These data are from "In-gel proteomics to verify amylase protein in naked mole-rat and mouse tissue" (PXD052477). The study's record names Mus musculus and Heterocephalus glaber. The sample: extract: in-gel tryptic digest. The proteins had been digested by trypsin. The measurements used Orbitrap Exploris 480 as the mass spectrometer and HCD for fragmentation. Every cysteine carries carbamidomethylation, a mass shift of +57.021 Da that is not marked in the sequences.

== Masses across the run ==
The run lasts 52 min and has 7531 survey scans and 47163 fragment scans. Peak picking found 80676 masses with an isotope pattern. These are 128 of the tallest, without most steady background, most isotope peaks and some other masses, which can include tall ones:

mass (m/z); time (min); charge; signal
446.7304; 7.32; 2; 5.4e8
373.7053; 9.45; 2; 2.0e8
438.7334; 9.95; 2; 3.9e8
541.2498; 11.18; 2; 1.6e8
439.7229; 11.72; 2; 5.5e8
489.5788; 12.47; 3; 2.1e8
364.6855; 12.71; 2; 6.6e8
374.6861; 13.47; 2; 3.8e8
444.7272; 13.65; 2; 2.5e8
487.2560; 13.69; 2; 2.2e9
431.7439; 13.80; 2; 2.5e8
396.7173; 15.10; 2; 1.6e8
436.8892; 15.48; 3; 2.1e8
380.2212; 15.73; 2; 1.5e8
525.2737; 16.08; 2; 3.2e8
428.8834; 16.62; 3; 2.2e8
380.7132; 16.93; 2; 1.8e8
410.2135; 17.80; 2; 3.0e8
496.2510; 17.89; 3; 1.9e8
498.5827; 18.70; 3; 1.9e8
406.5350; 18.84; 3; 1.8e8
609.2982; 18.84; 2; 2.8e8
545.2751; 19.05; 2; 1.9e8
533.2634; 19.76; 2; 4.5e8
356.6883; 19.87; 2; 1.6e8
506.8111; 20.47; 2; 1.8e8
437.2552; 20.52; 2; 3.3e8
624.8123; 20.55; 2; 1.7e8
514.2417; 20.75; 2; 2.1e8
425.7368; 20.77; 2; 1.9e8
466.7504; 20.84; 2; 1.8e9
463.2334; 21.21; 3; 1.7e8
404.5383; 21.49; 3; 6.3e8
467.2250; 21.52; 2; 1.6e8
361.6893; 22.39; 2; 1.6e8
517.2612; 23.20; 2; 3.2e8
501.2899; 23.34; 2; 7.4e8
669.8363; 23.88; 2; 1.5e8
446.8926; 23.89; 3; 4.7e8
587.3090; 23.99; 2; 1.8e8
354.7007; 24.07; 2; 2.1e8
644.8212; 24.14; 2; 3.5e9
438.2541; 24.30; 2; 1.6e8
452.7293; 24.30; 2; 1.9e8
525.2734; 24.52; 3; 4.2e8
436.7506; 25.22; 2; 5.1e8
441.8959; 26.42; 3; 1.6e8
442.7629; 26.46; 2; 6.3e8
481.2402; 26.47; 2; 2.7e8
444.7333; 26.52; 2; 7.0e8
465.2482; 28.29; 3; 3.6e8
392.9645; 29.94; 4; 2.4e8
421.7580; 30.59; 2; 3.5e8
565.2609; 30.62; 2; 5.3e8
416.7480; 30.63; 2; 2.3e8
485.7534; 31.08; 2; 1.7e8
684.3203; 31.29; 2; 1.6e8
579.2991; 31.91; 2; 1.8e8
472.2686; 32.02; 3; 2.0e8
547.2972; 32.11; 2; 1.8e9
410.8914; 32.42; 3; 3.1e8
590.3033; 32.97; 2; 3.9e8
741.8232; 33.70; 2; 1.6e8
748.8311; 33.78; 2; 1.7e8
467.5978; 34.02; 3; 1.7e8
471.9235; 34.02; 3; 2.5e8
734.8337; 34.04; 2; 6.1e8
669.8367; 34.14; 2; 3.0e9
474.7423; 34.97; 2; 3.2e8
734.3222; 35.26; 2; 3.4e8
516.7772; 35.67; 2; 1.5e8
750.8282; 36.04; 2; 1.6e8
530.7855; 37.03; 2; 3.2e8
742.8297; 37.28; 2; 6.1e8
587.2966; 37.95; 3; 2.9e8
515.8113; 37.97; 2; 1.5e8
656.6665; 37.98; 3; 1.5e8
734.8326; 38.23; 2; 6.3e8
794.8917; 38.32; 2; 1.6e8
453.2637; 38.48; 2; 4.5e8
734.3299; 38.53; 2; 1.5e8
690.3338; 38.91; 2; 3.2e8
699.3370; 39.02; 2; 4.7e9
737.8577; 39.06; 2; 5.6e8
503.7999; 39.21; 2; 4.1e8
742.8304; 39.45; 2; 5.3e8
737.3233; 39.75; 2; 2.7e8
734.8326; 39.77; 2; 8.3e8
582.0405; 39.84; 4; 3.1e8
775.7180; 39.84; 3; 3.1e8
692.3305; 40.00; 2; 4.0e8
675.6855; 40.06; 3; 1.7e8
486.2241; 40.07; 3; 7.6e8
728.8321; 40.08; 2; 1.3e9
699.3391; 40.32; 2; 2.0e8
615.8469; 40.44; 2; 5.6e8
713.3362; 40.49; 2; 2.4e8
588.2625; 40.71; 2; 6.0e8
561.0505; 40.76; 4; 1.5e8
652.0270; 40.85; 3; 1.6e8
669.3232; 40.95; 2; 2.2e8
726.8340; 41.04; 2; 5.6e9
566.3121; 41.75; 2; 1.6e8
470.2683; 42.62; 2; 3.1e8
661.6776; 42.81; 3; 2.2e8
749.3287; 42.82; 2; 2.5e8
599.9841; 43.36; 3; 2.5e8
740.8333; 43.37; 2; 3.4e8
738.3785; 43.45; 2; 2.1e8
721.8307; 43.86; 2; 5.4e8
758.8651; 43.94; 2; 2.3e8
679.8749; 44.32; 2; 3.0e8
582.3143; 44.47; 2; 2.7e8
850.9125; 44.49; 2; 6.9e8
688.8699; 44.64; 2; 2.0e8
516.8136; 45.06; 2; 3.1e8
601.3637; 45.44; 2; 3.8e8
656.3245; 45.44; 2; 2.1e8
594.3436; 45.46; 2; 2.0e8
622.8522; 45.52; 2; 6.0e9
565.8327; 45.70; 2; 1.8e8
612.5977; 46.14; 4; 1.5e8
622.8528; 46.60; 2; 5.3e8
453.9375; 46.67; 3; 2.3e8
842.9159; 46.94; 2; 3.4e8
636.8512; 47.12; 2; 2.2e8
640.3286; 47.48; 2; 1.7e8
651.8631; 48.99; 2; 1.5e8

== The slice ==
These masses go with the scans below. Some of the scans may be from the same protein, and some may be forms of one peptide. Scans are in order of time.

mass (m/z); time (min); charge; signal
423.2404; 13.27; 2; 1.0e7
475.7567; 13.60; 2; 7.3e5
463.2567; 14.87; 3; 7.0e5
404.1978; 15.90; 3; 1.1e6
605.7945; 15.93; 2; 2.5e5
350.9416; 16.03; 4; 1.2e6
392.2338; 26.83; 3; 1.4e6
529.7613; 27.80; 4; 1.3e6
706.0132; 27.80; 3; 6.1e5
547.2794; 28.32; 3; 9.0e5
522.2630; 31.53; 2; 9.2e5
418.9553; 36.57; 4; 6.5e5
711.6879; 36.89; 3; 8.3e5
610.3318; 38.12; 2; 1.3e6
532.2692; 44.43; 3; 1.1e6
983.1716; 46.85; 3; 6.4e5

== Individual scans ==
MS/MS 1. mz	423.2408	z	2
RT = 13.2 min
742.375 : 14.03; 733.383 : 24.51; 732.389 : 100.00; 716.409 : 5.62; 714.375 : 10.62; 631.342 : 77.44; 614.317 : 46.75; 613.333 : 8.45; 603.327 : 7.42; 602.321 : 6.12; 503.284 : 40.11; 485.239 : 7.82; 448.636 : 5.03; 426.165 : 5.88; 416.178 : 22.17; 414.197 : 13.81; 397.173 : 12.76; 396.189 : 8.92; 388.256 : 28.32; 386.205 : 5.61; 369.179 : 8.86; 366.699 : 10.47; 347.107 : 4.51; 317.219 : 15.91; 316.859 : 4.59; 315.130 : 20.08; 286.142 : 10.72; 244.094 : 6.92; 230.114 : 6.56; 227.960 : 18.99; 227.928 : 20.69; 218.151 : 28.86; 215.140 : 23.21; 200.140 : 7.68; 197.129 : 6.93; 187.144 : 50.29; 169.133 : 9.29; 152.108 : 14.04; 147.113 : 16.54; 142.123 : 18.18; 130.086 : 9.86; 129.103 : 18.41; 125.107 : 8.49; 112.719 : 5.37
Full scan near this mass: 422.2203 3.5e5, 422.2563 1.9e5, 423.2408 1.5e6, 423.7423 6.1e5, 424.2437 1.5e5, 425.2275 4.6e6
Peptide call: LTQDAVAK (confidence 99%)
Source protein: RNA transcription, translation and transport factor protein (CUNH14orf166, A0A0P6IXG8, Heterocephalus glaber)
Interpreted peaks: 147.113 [y1], 218.151 [y2], 317.219 [y3], 388.256 [y4], 503.284 [y5], 631.342 [y6], 732.389 [y7], 366.699 [y7++], 215.140 [b2], 129.103 [y1-H2O], 130.086 [y1-NH3], 200.140 [y2-H2O], 613.333 [y6-H2O], 614.317 [y6-NH3], 714.375 [y7-H2O], 197.129 [b2-H2O], 187.144 [a2], 230.114 [internal-TQ], 244.094 [internal-QD], 286.142 [internal-DAV], 315.130 [internal-QDA], 414.197 [internal-QDAV], 416.178 [internal-TQDA]

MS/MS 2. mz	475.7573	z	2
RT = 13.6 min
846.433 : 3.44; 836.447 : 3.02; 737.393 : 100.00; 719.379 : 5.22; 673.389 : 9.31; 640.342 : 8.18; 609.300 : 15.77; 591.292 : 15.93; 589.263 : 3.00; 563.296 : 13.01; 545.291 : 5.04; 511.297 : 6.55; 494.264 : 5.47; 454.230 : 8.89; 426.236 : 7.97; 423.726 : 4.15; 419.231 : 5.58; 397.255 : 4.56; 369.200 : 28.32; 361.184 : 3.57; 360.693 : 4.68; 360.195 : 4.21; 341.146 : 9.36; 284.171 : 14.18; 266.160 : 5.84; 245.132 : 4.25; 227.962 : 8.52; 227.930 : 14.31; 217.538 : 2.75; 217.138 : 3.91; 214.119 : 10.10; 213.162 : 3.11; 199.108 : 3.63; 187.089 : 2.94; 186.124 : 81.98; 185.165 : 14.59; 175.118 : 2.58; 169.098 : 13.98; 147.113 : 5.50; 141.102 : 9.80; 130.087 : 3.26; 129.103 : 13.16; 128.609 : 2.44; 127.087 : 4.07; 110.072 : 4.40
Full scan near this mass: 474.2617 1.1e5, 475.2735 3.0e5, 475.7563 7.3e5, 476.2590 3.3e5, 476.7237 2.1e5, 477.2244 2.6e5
Peptide call: NVPENLHK (confidence 99%)
Source protein: Endoribonuclease LACTB2 (Lactb2, G5BGR7, Heterocephalus glaber)
Interpreted peaks: 147.113 [y1], 284.171 [y2], 397.255 [y3], 511.297 [y4], 640.342 [y5], 737.393 [y6], 369.200 [y6++], 214.119 [b2], 129.103 [y1-H2O], 130.087 [y1-NH3], 266.160 [y2-H2O], 719.379 [y6-H2O], 360.195 [y6-H2O++], 186.124 [a2], 341.146 [internal-PEN], 454.230 [internal-PENL], 591.292 [internal-PENLH], 110.072 [H immonium]

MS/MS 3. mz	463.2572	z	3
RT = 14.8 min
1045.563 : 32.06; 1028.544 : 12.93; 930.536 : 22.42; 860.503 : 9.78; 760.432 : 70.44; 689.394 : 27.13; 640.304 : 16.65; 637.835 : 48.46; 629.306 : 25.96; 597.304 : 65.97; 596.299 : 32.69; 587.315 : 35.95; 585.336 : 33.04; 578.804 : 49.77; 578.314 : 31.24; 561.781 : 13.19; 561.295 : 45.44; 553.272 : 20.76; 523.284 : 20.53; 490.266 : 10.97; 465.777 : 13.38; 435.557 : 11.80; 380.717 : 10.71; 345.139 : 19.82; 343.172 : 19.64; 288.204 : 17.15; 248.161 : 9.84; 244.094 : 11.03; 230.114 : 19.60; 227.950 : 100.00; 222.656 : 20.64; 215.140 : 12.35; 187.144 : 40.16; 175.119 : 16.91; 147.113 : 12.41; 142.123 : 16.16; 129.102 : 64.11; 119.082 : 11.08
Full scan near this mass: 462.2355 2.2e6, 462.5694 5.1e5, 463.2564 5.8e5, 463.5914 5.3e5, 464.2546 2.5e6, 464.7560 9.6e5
Relative to scan 1, this peptide measures about 542.28 Da heavier. Shared peaks include that scan's b2 and y1. Shifted by that mass, divided by the ion's charge: that scan's y2 to 760.432 (y7 here), y4 to 930.536 (y9 here), y5 to 1045.563 (y10 here), y7++ to 637.835 (y12++ here).
Peptide call: LTQDAVAKANQTK (confidence 99%)
Source protein: RNA transcription, translation and transport factor protein (CUNH14orf166, A0A0P6IXG8, Heterocephalus glaber)
Interpreted peaks: 147.113 [y1], 248.161 [y2], 490.266 [y4], 561.295 [y5], 689.394 [y6], 760.432 [y7], 380.717 [y7++], 930.536 [y9], 465.777 [y9++], 1045.563 [y10], 523.284 [y10++], 587.315 [y11++], 637.835 [y12++], 215.140 [b2], 129.102 [y1-H2O], 1028.544 [y10-NH3], 578.314 [y11-H2O++], 578.804 [y11-NH3++], 187.144 [a2], 230.114 [internal-TQ], 244.094 [internal-QD], 345.139 [internal-TQD]

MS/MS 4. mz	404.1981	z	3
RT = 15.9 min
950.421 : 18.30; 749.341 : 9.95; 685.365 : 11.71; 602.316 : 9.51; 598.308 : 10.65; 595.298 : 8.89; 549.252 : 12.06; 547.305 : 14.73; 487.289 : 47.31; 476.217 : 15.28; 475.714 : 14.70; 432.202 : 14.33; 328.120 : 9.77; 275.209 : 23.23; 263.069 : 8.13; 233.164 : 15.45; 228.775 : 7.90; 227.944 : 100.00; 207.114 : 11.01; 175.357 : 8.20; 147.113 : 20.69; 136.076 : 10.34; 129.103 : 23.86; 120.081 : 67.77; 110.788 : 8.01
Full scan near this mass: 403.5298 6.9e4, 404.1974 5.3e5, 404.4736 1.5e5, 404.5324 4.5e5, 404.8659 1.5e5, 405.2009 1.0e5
Peptide call: IFSNM[Oxidation]DPDKK (confidence 99%)
Source protein: Endoribonuclease LACTB2 (Lactb2, G5BGR7, Heterocephalus glaber)
Interpreted peaks: 147.113 [y1], 275.209 [y2], 487.289 [y4], 602.316 [y5], 432.202 [y7++], 950.421 [y8], 475.714 [y8++], 549.252 [y9++], 129.103 [y1-H2O], 233.164 [a2], 263.069 [internal-M[Oxidation]D], 120.081 [F immonium], 476.217 [y8++ isotope]

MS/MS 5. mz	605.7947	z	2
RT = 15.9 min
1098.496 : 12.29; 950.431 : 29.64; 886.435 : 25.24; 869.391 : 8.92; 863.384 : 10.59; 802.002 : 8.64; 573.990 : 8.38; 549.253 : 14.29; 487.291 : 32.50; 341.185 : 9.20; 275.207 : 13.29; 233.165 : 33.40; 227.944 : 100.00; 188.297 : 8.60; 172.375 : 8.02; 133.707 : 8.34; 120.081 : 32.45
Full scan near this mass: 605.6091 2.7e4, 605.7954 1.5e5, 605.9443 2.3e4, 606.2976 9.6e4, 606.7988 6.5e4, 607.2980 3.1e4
The same neutral mass as scan 4, in a different charge state and at about the same time. Shared peaks include that scan's y2, y4, y8 and y9++.
Peptide call: IFSNM[Oxidation]DPDKK (confidence 99%)
Source protein: Endoribonuclease LACTB2 (Lactb2, G5BGR7, Heterocephalus glaber)
Interpreted peaks: 275.207 [y2], 487.291 [y4], 950.431 [y8], 549.253 [y9++], 886.435 [y8-CH4SO], 233.165 [a2], 341.185 [internal-PDK], 120.081 [F immonium]

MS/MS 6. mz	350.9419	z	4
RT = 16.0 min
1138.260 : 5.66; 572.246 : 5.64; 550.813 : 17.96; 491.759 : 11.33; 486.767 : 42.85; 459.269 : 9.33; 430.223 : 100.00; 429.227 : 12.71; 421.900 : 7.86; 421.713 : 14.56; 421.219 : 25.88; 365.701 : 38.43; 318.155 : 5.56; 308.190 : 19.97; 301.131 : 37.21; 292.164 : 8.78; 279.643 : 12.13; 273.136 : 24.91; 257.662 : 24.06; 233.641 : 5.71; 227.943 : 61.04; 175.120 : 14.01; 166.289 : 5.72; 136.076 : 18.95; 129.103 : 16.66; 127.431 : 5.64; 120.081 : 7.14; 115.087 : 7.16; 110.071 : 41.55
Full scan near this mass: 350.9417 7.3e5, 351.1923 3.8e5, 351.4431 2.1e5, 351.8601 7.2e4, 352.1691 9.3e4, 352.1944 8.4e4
Peptide call: HYKIEDRGNLR (confidence 99%)
Source protein: RNA transcription, translation and transport factor protein (CUNH14orf166, A0A0P6IXG8, Heterocephalus glaber)
Interpreted peaks: 175.120 [y1], 459.269 [y4], 308.190 [y5++], 365.701 [y6++], 430.223 [y7++], 486.767 [y8++], 550.813 [y9++], 421.900 [y10+++], 301.131 [b2], 429.227 [b3], 421.219 [y7-H2O++], 421.713 [y7-NH3++], 273.136 [a2], 292.164 [internal-YK], 110.071 [H immonium], 136.076 [Y immonium]

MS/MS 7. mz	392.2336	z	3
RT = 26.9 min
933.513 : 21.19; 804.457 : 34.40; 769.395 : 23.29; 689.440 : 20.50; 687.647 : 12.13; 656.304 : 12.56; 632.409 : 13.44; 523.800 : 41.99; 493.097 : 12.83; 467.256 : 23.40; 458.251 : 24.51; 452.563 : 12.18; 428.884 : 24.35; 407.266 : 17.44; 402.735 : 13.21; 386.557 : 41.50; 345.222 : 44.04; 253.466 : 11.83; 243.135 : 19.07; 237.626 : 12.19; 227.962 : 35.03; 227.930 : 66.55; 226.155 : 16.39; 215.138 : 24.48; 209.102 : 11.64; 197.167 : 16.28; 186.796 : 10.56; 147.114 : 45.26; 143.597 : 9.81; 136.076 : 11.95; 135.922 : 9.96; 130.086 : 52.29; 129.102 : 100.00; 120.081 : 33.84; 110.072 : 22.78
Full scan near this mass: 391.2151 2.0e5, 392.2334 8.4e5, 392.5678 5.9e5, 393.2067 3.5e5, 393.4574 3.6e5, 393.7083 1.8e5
Peptide call: KLEDGPKFLK (confidence 99%)
Source protein: Elongation factor 1-alpha 1 (Eef1a1, P10126, Mus musculus)
Interpreted peaks: 147.114 [y1], 407.266 [y3], 632.409 [y5], 689.440 [y6], 345.222 [y6++], 804.457 [y7], 402.735 [y7++], 933.513 [y8], 467.256 [y8++], 523.800 [y9++], 458.251 [b8++], 129.102 [y1-H2O], 130.086 [y1-NH3], 386.557 [precursor-NH3+++], 215.138 [internal-LE-CO], 226.155 [internal-PK], 243.135 [internal-LE], 120.081 [F immonium]

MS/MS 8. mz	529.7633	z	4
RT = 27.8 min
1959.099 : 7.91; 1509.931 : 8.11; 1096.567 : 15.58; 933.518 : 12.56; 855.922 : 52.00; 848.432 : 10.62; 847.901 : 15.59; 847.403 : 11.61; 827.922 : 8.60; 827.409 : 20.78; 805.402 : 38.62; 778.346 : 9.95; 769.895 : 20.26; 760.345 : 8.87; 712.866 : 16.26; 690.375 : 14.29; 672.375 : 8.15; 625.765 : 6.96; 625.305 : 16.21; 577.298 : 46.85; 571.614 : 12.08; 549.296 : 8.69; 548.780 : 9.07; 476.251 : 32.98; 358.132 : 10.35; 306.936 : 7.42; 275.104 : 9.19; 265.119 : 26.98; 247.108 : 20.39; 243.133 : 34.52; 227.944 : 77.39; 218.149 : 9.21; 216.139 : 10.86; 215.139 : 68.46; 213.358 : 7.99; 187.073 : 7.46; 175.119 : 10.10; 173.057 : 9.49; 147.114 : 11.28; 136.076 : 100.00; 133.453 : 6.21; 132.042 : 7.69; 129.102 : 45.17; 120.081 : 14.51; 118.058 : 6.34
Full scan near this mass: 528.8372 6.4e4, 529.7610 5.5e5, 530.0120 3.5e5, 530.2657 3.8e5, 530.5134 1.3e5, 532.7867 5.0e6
Peptide call: LEYGDNAEKYKDLTSGNAK (confidence 99%)
Source protein: RNA transcription, translation and transport factor protein (CUNH14orf166, A0A0P6IXG8, Heterocephalus glaber)
Interpreted peaks: 147.114 [y1], 218.149 [y2], 476.251 [y5], 577.298 [y6], 690.375 [y7], 805.402 [y8], 933.518 [y9], 1096.567 [y10], 548.780 [y10++], 712.866 [y13++], 769.895 [y14++], 827.409 [y15++], 855.922 [y16++], 625.305 [y17+++], 243.133 [b2], 129.102 [y1-H2O], 672.375 [y7-H2O], 847.403 [y16-NH3++], 215.139 [a2], 173.057 [internal-GD], 136.076 [Y immonium], 847.901 [y16-NH3++ isotope]

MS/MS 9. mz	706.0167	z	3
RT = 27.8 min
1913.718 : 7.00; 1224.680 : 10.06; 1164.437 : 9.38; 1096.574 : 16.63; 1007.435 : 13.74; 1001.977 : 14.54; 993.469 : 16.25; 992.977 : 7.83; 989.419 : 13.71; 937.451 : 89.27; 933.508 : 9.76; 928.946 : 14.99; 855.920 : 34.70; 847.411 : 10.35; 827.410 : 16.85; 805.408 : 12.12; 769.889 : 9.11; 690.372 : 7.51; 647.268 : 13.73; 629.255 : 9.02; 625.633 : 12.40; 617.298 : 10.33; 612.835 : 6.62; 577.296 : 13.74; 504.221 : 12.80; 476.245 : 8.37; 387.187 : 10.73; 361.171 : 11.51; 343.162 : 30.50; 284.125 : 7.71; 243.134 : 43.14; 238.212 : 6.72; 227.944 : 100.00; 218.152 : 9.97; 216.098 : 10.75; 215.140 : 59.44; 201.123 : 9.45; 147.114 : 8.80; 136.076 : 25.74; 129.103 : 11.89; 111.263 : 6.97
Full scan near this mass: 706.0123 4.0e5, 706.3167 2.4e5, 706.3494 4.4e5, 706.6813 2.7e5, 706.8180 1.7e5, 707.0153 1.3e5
The same neutral mass as scan 8, at another charge and at about the same time. The peaks in common include scan 8's y6, y7, y8, y9, y10, y14++, y15++ and y16++.
Peptide call: LEYGDNAEKYKDLTSGNAK (confidence 90%)
Source protein: RNA transcription, translation and transport factor protein (CUNH14orf166, A0A0P6IXG8, Heterocephalus glaber)
Interpreted peaks: 147.114 [y1], 218.152 [y2], 476.245 [y5], 577.296 [y6], 690.372 [y7], 805.408 [y8], 933.508 [y9], 1096.574 [y10], 1224.680 [y11], 612.835 [y11++], 769.889 [y14++], 827.410 [y15++], 855.920 [y16++], 937.451 [y17++], 1001.977 [y18++], 243.134 [b2], 129.103 [y1-H2O], 201.123 [y2-NH3], 847.411 [y16-NH3++], 928.946 [y17-NH3++], 992.977 [y18-H2O++], 993.469 [y18-NH3++], 215.140 [a2], 136.076 [Y immonium]

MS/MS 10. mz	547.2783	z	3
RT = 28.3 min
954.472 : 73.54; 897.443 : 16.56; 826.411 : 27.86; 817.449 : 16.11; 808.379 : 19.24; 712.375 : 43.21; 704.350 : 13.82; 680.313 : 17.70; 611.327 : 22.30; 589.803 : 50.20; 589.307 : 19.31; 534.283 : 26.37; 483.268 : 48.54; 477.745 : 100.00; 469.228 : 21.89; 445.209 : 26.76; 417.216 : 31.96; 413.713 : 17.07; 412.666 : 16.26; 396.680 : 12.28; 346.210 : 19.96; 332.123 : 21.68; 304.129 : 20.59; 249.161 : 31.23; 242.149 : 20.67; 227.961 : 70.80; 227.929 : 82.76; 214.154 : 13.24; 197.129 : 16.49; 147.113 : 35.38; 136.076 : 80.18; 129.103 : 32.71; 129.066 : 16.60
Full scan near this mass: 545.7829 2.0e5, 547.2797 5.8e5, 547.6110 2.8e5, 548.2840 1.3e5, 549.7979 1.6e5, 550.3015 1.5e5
Peptide call: no confident match

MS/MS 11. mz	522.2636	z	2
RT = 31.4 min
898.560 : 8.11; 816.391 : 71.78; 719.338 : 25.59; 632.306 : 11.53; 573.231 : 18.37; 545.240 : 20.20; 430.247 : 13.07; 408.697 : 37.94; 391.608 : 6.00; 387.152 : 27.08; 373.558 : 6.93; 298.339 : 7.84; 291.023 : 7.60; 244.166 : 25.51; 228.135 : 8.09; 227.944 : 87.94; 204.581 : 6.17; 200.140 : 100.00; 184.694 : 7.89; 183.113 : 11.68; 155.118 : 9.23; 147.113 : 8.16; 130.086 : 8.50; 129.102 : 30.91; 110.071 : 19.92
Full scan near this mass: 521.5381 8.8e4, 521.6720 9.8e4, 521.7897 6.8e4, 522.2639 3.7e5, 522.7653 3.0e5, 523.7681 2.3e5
Peptide call: NIPSSDWPK (confidence 99%)
Source protein: RNA transcription, translation and transport factor protein (CUNH14orf166, A0A0P6IXG8, Heterocephalus glaber)
Interpreted peaks: 147.113 [y1], 244.166 [y2], 430.247 [y3], 632.306 [y5], 719.338 [y6], 816.391 [y7], 408.697 [y7++], 228.135 [b2], 129.102 [y1-H2O], 130.086 [y1-NH3], 200.140 [a2], 387.152 [internal-PSSD], 573.231 [internal-PSSDW]

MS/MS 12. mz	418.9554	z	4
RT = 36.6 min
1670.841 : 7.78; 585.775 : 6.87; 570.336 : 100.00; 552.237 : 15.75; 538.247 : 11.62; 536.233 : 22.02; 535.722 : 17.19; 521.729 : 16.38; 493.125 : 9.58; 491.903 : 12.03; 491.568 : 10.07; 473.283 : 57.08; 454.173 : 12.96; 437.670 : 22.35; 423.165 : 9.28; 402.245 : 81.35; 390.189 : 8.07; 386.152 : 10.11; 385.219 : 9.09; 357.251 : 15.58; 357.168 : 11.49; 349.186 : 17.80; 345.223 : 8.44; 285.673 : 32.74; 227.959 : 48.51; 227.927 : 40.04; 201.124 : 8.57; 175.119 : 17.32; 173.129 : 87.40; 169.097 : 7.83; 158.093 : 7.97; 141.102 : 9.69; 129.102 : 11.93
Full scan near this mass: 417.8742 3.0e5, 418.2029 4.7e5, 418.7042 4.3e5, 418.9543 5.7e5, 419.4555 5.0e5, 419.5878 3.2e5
Peptide call: QSQEEM[Oxidation]LPSGPAVQR (confidence 90%)
Source protein: Serine/threonine-protein kinase Nek4 (Nek4, Q9Z1J2, Mus musculus)
Interpreted peaks: 175.119 [y1], 402.245 [y3], 473.283 [y4], 570.336 [y5], 285.673 [y5++], 158.093 [y1-NH3], 385.219 [y3-NH3], 349.186 [y7-NH3++], 141.102 [internal-PA-CO], 169.097 [internal-PA]

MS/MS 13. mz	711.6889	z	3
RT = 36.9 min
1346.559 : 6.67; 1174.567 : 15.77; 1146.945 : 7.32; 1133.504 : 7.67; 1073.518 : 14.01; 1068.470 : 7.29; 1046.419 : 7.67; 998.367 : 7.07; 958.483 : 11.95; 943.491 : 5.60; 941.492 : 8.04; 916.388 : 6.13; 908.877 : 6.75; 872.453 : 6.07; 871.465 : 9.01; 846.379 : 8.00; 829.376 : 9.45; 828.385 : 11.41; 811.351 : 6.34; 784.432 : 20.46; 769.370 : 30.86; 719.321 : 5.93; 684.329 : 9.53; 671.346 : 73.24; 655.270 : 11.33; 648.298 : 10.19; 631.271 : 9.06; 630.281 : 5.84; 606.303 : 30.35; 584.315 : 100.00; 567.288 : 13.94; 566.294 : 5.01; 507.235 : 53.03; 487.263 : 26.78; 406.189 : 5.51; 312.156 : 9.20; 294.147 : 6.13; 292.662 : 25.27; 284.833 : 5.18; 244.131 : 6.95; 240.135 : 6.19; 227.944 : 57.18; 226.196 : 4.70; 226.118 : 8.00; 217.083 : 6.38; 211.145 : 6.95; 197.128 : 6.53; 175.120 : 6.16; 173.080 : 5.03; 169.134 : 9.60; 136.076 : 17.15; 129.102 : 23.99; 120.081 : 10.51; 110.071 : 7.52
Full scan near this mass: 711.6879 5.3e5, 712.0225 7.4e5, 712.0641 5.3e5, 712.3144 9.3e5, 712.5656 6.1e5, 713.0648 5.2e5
Peptide call: QKEFDPTITDSSLSPPSQR (confidence 99%)
Source protein: Caldesmon isoform X1 (Cald1, A0AAX6R0A7, Heterocephalus glaber)
Interpreted peaks: 175.120 [y1], 487.263 [y4], 244.131 [y4++], 584.315 [y5], 292.662 [y5++], 671.346 [y6], 784.432 [y7], 871.465 [y8], 958.483 [y9], 1073.518 [y10], 1174.567 [y11], 648.298 [b5], 567.288 [y5-NH3], 240.135 [b2-NH3], 120.081 [b2-H2O++], 630.281 [b5-H2O], 631.271 [b5-NH3], 828.385 [b7-H2O], 829.376 [b7-NH3], 217.083 [internal-TD]

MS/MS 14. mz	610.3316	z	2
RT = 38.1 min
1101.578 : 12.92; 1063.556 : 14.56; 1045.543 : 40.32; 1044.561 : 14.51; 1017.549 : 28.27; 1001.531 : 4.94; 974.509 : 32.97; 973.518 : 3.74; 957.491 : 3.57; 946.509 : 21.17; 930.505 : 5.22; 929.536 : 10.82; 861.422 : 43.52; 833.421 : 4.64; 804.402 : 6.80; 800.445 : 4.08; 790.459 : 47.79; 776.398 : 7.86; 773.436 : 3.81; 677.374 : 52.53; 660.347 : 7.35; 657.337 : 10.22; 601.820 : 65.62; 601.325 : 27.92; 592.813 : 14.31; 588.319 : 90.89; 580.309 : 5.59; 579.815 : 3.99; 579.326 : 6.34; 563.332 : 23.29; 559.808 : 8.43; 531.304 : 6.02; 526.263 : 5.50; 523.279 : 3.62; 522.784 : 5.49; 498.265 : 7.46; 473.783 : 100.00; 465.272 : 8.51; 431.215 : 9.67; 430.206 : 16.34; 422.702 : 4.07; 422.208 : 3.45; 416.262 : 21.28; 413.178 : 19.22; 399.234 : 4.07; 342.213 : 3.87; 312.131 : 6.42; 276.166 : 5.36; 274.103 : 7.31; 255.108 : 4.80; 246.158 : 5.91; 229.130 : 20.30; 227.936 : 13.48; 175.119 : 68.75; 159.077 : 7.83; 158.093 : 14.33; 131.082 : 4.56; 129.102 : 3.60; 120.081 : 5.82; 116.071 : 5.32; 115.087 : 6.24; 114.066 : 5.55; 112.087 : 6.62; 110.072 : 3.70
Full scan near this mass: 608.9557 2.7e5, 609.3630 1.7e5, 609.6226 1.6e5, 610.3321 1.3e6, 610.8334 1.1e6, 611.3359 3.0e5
Peptide call: FADLIPM[Oxidation]GLAR (confidence 95%)
Source protein: Cytochrome P450 2A4 (Cyp2a4, P15392, Mus musculus)
Interpreted peaks: 175.119 [y1], 246.158 [y2], 416.262 [y4], 660.347 [y6], 773.436 [y7], 804.402 [b7], 861.422 [b8], 974.509 [b9], 1045.543 [b10], 158.093 [y1-NH3], 229.130 [y2-NH3], 342.213 [y3-NH3], 399.234 [y4-NH3], 833.421 [a8], 946.509 [a9], 1017.549 [a10], 601.325 [precursor-H2O++], 601.820 [precursor-NH3++], 112.087 [R-NH3 immonium], 120.081 [F immonium]

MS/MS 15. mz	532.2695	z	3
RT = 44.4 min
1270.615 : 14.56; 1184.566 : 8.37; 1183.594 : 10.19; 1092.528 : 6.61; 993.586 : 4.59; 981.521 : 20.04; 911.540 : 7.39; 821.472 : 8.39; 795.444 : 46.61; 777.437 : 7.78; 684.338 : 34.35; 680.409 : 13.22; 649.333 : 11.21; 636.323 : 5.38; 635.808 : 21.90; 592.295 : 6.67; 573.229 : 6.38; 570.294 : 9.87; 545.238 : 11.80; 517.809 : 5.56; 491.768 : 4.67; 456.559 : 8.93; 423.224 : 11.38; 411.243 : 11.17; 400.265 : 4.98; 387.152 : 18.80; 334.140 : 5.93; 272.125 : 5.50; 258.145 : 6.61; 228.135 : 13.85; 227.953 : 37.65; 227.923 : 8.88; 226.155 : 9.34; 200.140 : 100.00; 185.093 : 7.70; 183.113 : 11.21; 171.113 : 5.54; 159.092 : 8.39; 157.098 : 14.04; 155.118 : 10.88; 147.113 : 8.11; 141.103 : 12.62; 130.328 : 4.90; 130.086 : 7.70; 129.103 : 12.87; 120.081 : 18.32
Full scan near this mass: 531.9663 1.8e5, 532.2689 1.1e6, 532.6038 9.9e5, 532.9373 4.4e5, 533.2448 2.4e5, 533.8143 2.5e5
Compared with scan 11, the neutral mass is about 551.27 Da heavier. The peaks in common include scan 11's b2 and y1. Shifted by that mass, divided by the ion's charge: scan 11's y2 to 795.444 (y6 here), y3 to 981.521 (y7 here), y6 to 1270.615 (y10 here), y7++ to 684.338 (y11++ here).
Peptide call: NIPSSDWPKFFEK (confidence 99%)
Source protein: RNA transcription, translation and transport factor protein (CUNH14orf166, A0A0P6IXG8, Heterocephalus glaber)
Interpreted peaks: 147.113 [y1], 423.224 [y3], 570.294 [y4], 795.444 [y6], 981.521 [y7], 592.295 [y9++], 1270.615 [y10], 635.808 [y10++], 684.338 [y11++], 456.559 [y11+++], 228.135 [b2], 129.103 [y1-H2O], 130.086 [y1-NH3], 258.145 [y2-H2O], 777.437 [y6-H2O], 200.140 [a2], 157.098 [internal-PS-CO], 185.093 [internal-PS], 226.155 [internal-PK], 272.125 [internal-PSS], 387.152 [internal-PSSD], 573.229 [internal-PSSDW], 649.333 [internal-PKFFE], 120.081 [F immonium], 159.092 [W immonium]

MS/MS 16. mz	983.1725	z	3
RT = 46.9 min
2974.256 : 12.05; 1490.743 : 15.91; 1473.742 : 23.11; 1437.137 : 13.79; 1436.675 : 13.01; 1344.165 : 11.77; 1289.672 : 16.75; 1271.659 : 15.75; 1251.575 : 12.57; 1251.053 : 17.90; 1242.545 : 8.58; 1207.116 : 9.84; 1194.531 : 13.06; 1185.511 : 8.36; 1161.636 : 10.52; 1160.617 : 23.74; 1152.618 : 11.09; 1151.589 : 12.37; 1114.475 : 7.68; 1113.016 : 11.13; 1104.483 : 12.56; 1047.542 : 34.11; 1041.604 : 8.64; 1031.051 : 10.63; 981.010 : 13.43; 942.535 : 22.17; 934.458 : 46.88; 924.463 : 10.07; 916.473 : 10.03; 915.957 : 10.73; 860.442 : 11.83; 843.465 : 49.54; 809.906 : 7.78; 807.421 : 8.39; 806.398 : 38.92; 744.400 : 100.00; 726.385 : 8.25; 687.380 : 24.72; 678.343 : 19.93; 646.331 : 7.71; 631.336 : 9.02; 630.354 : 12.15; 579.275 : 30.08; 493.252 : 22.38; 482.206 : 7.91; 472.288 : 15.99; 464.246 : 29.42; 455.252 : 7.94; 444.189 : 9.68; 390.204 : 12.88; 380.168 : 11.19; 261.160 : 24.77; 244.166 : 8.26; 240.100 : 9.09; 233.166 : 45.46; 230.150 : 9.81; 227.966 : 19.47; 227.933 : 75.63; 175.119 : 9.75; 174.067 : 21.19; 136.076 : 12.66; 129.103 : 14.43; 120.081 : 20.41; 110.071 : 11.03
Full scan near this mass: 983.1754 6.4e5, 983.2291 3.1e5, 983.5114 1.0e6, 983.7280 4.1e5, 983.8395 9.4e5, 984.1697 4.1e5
Peptide call: no confident match

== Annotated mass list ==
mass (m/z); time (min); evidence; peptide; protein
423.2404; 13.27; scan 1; LTQDAVAK; CUNH14orf166
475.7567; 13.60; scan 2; NVPENLHK; Lactb2
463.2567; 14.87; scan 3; LTQDAVAKANQTK; CUNH14orf166
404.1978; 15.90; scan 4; IFSNM[Oxidation]DPDKK; Lactb2
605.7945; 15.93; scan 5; IFSNM[Oxidation]DPDKK; Lactb2
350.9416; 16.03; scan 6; HYKIEDRGNLR; CUNH14orf166
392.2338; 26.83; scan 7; KLEDGPKFLK; Eef1a1
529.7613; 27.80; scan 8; LEYGDNAEKYKDLTSGNAK; CUNH14orf166
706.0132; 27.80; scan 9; LEYGDNAEKYKDLTSGNAK; CUNH14orf166
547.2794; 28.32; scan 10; unknown; -
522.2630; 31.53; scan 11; NIPSSDWPK; CUNH14orf166
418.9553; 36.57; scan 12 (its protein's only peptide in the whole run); QSQEEM[Oxidation]LPSGPAVQR; Nek4 (rests on one peptide)
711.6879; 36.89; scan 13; QKEFDPTITDSSLSPPSQR; Cald1
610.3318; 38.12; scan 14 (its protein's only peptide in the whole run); FADLIPM[Oxidation]GLAR; Cyp2a4 (rests on one peptide)
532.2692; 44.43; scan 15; NIPSSDWPKFFEK; CUNH14orf166
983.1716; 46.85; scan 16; unknown; -

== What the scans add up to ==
- Scans 1, 3, 6, 8, 9, 11 and 15: 6 peptides of RNA transcription, translation and transport factor protein (CUNH14orf166, A0A0P6IXG8, Heterocephalus glaber). These scans cover residues 39-62, 90-108 and 164-176 of its 244 residues.
- Scans 2, 4 and 5: 2 peptides of Endoribonuclease LACTB2 (Lactb2, G5BGR7, Heterocephalus glaber). These scans cover residues 248-255 and 274-283 of its 288 residues.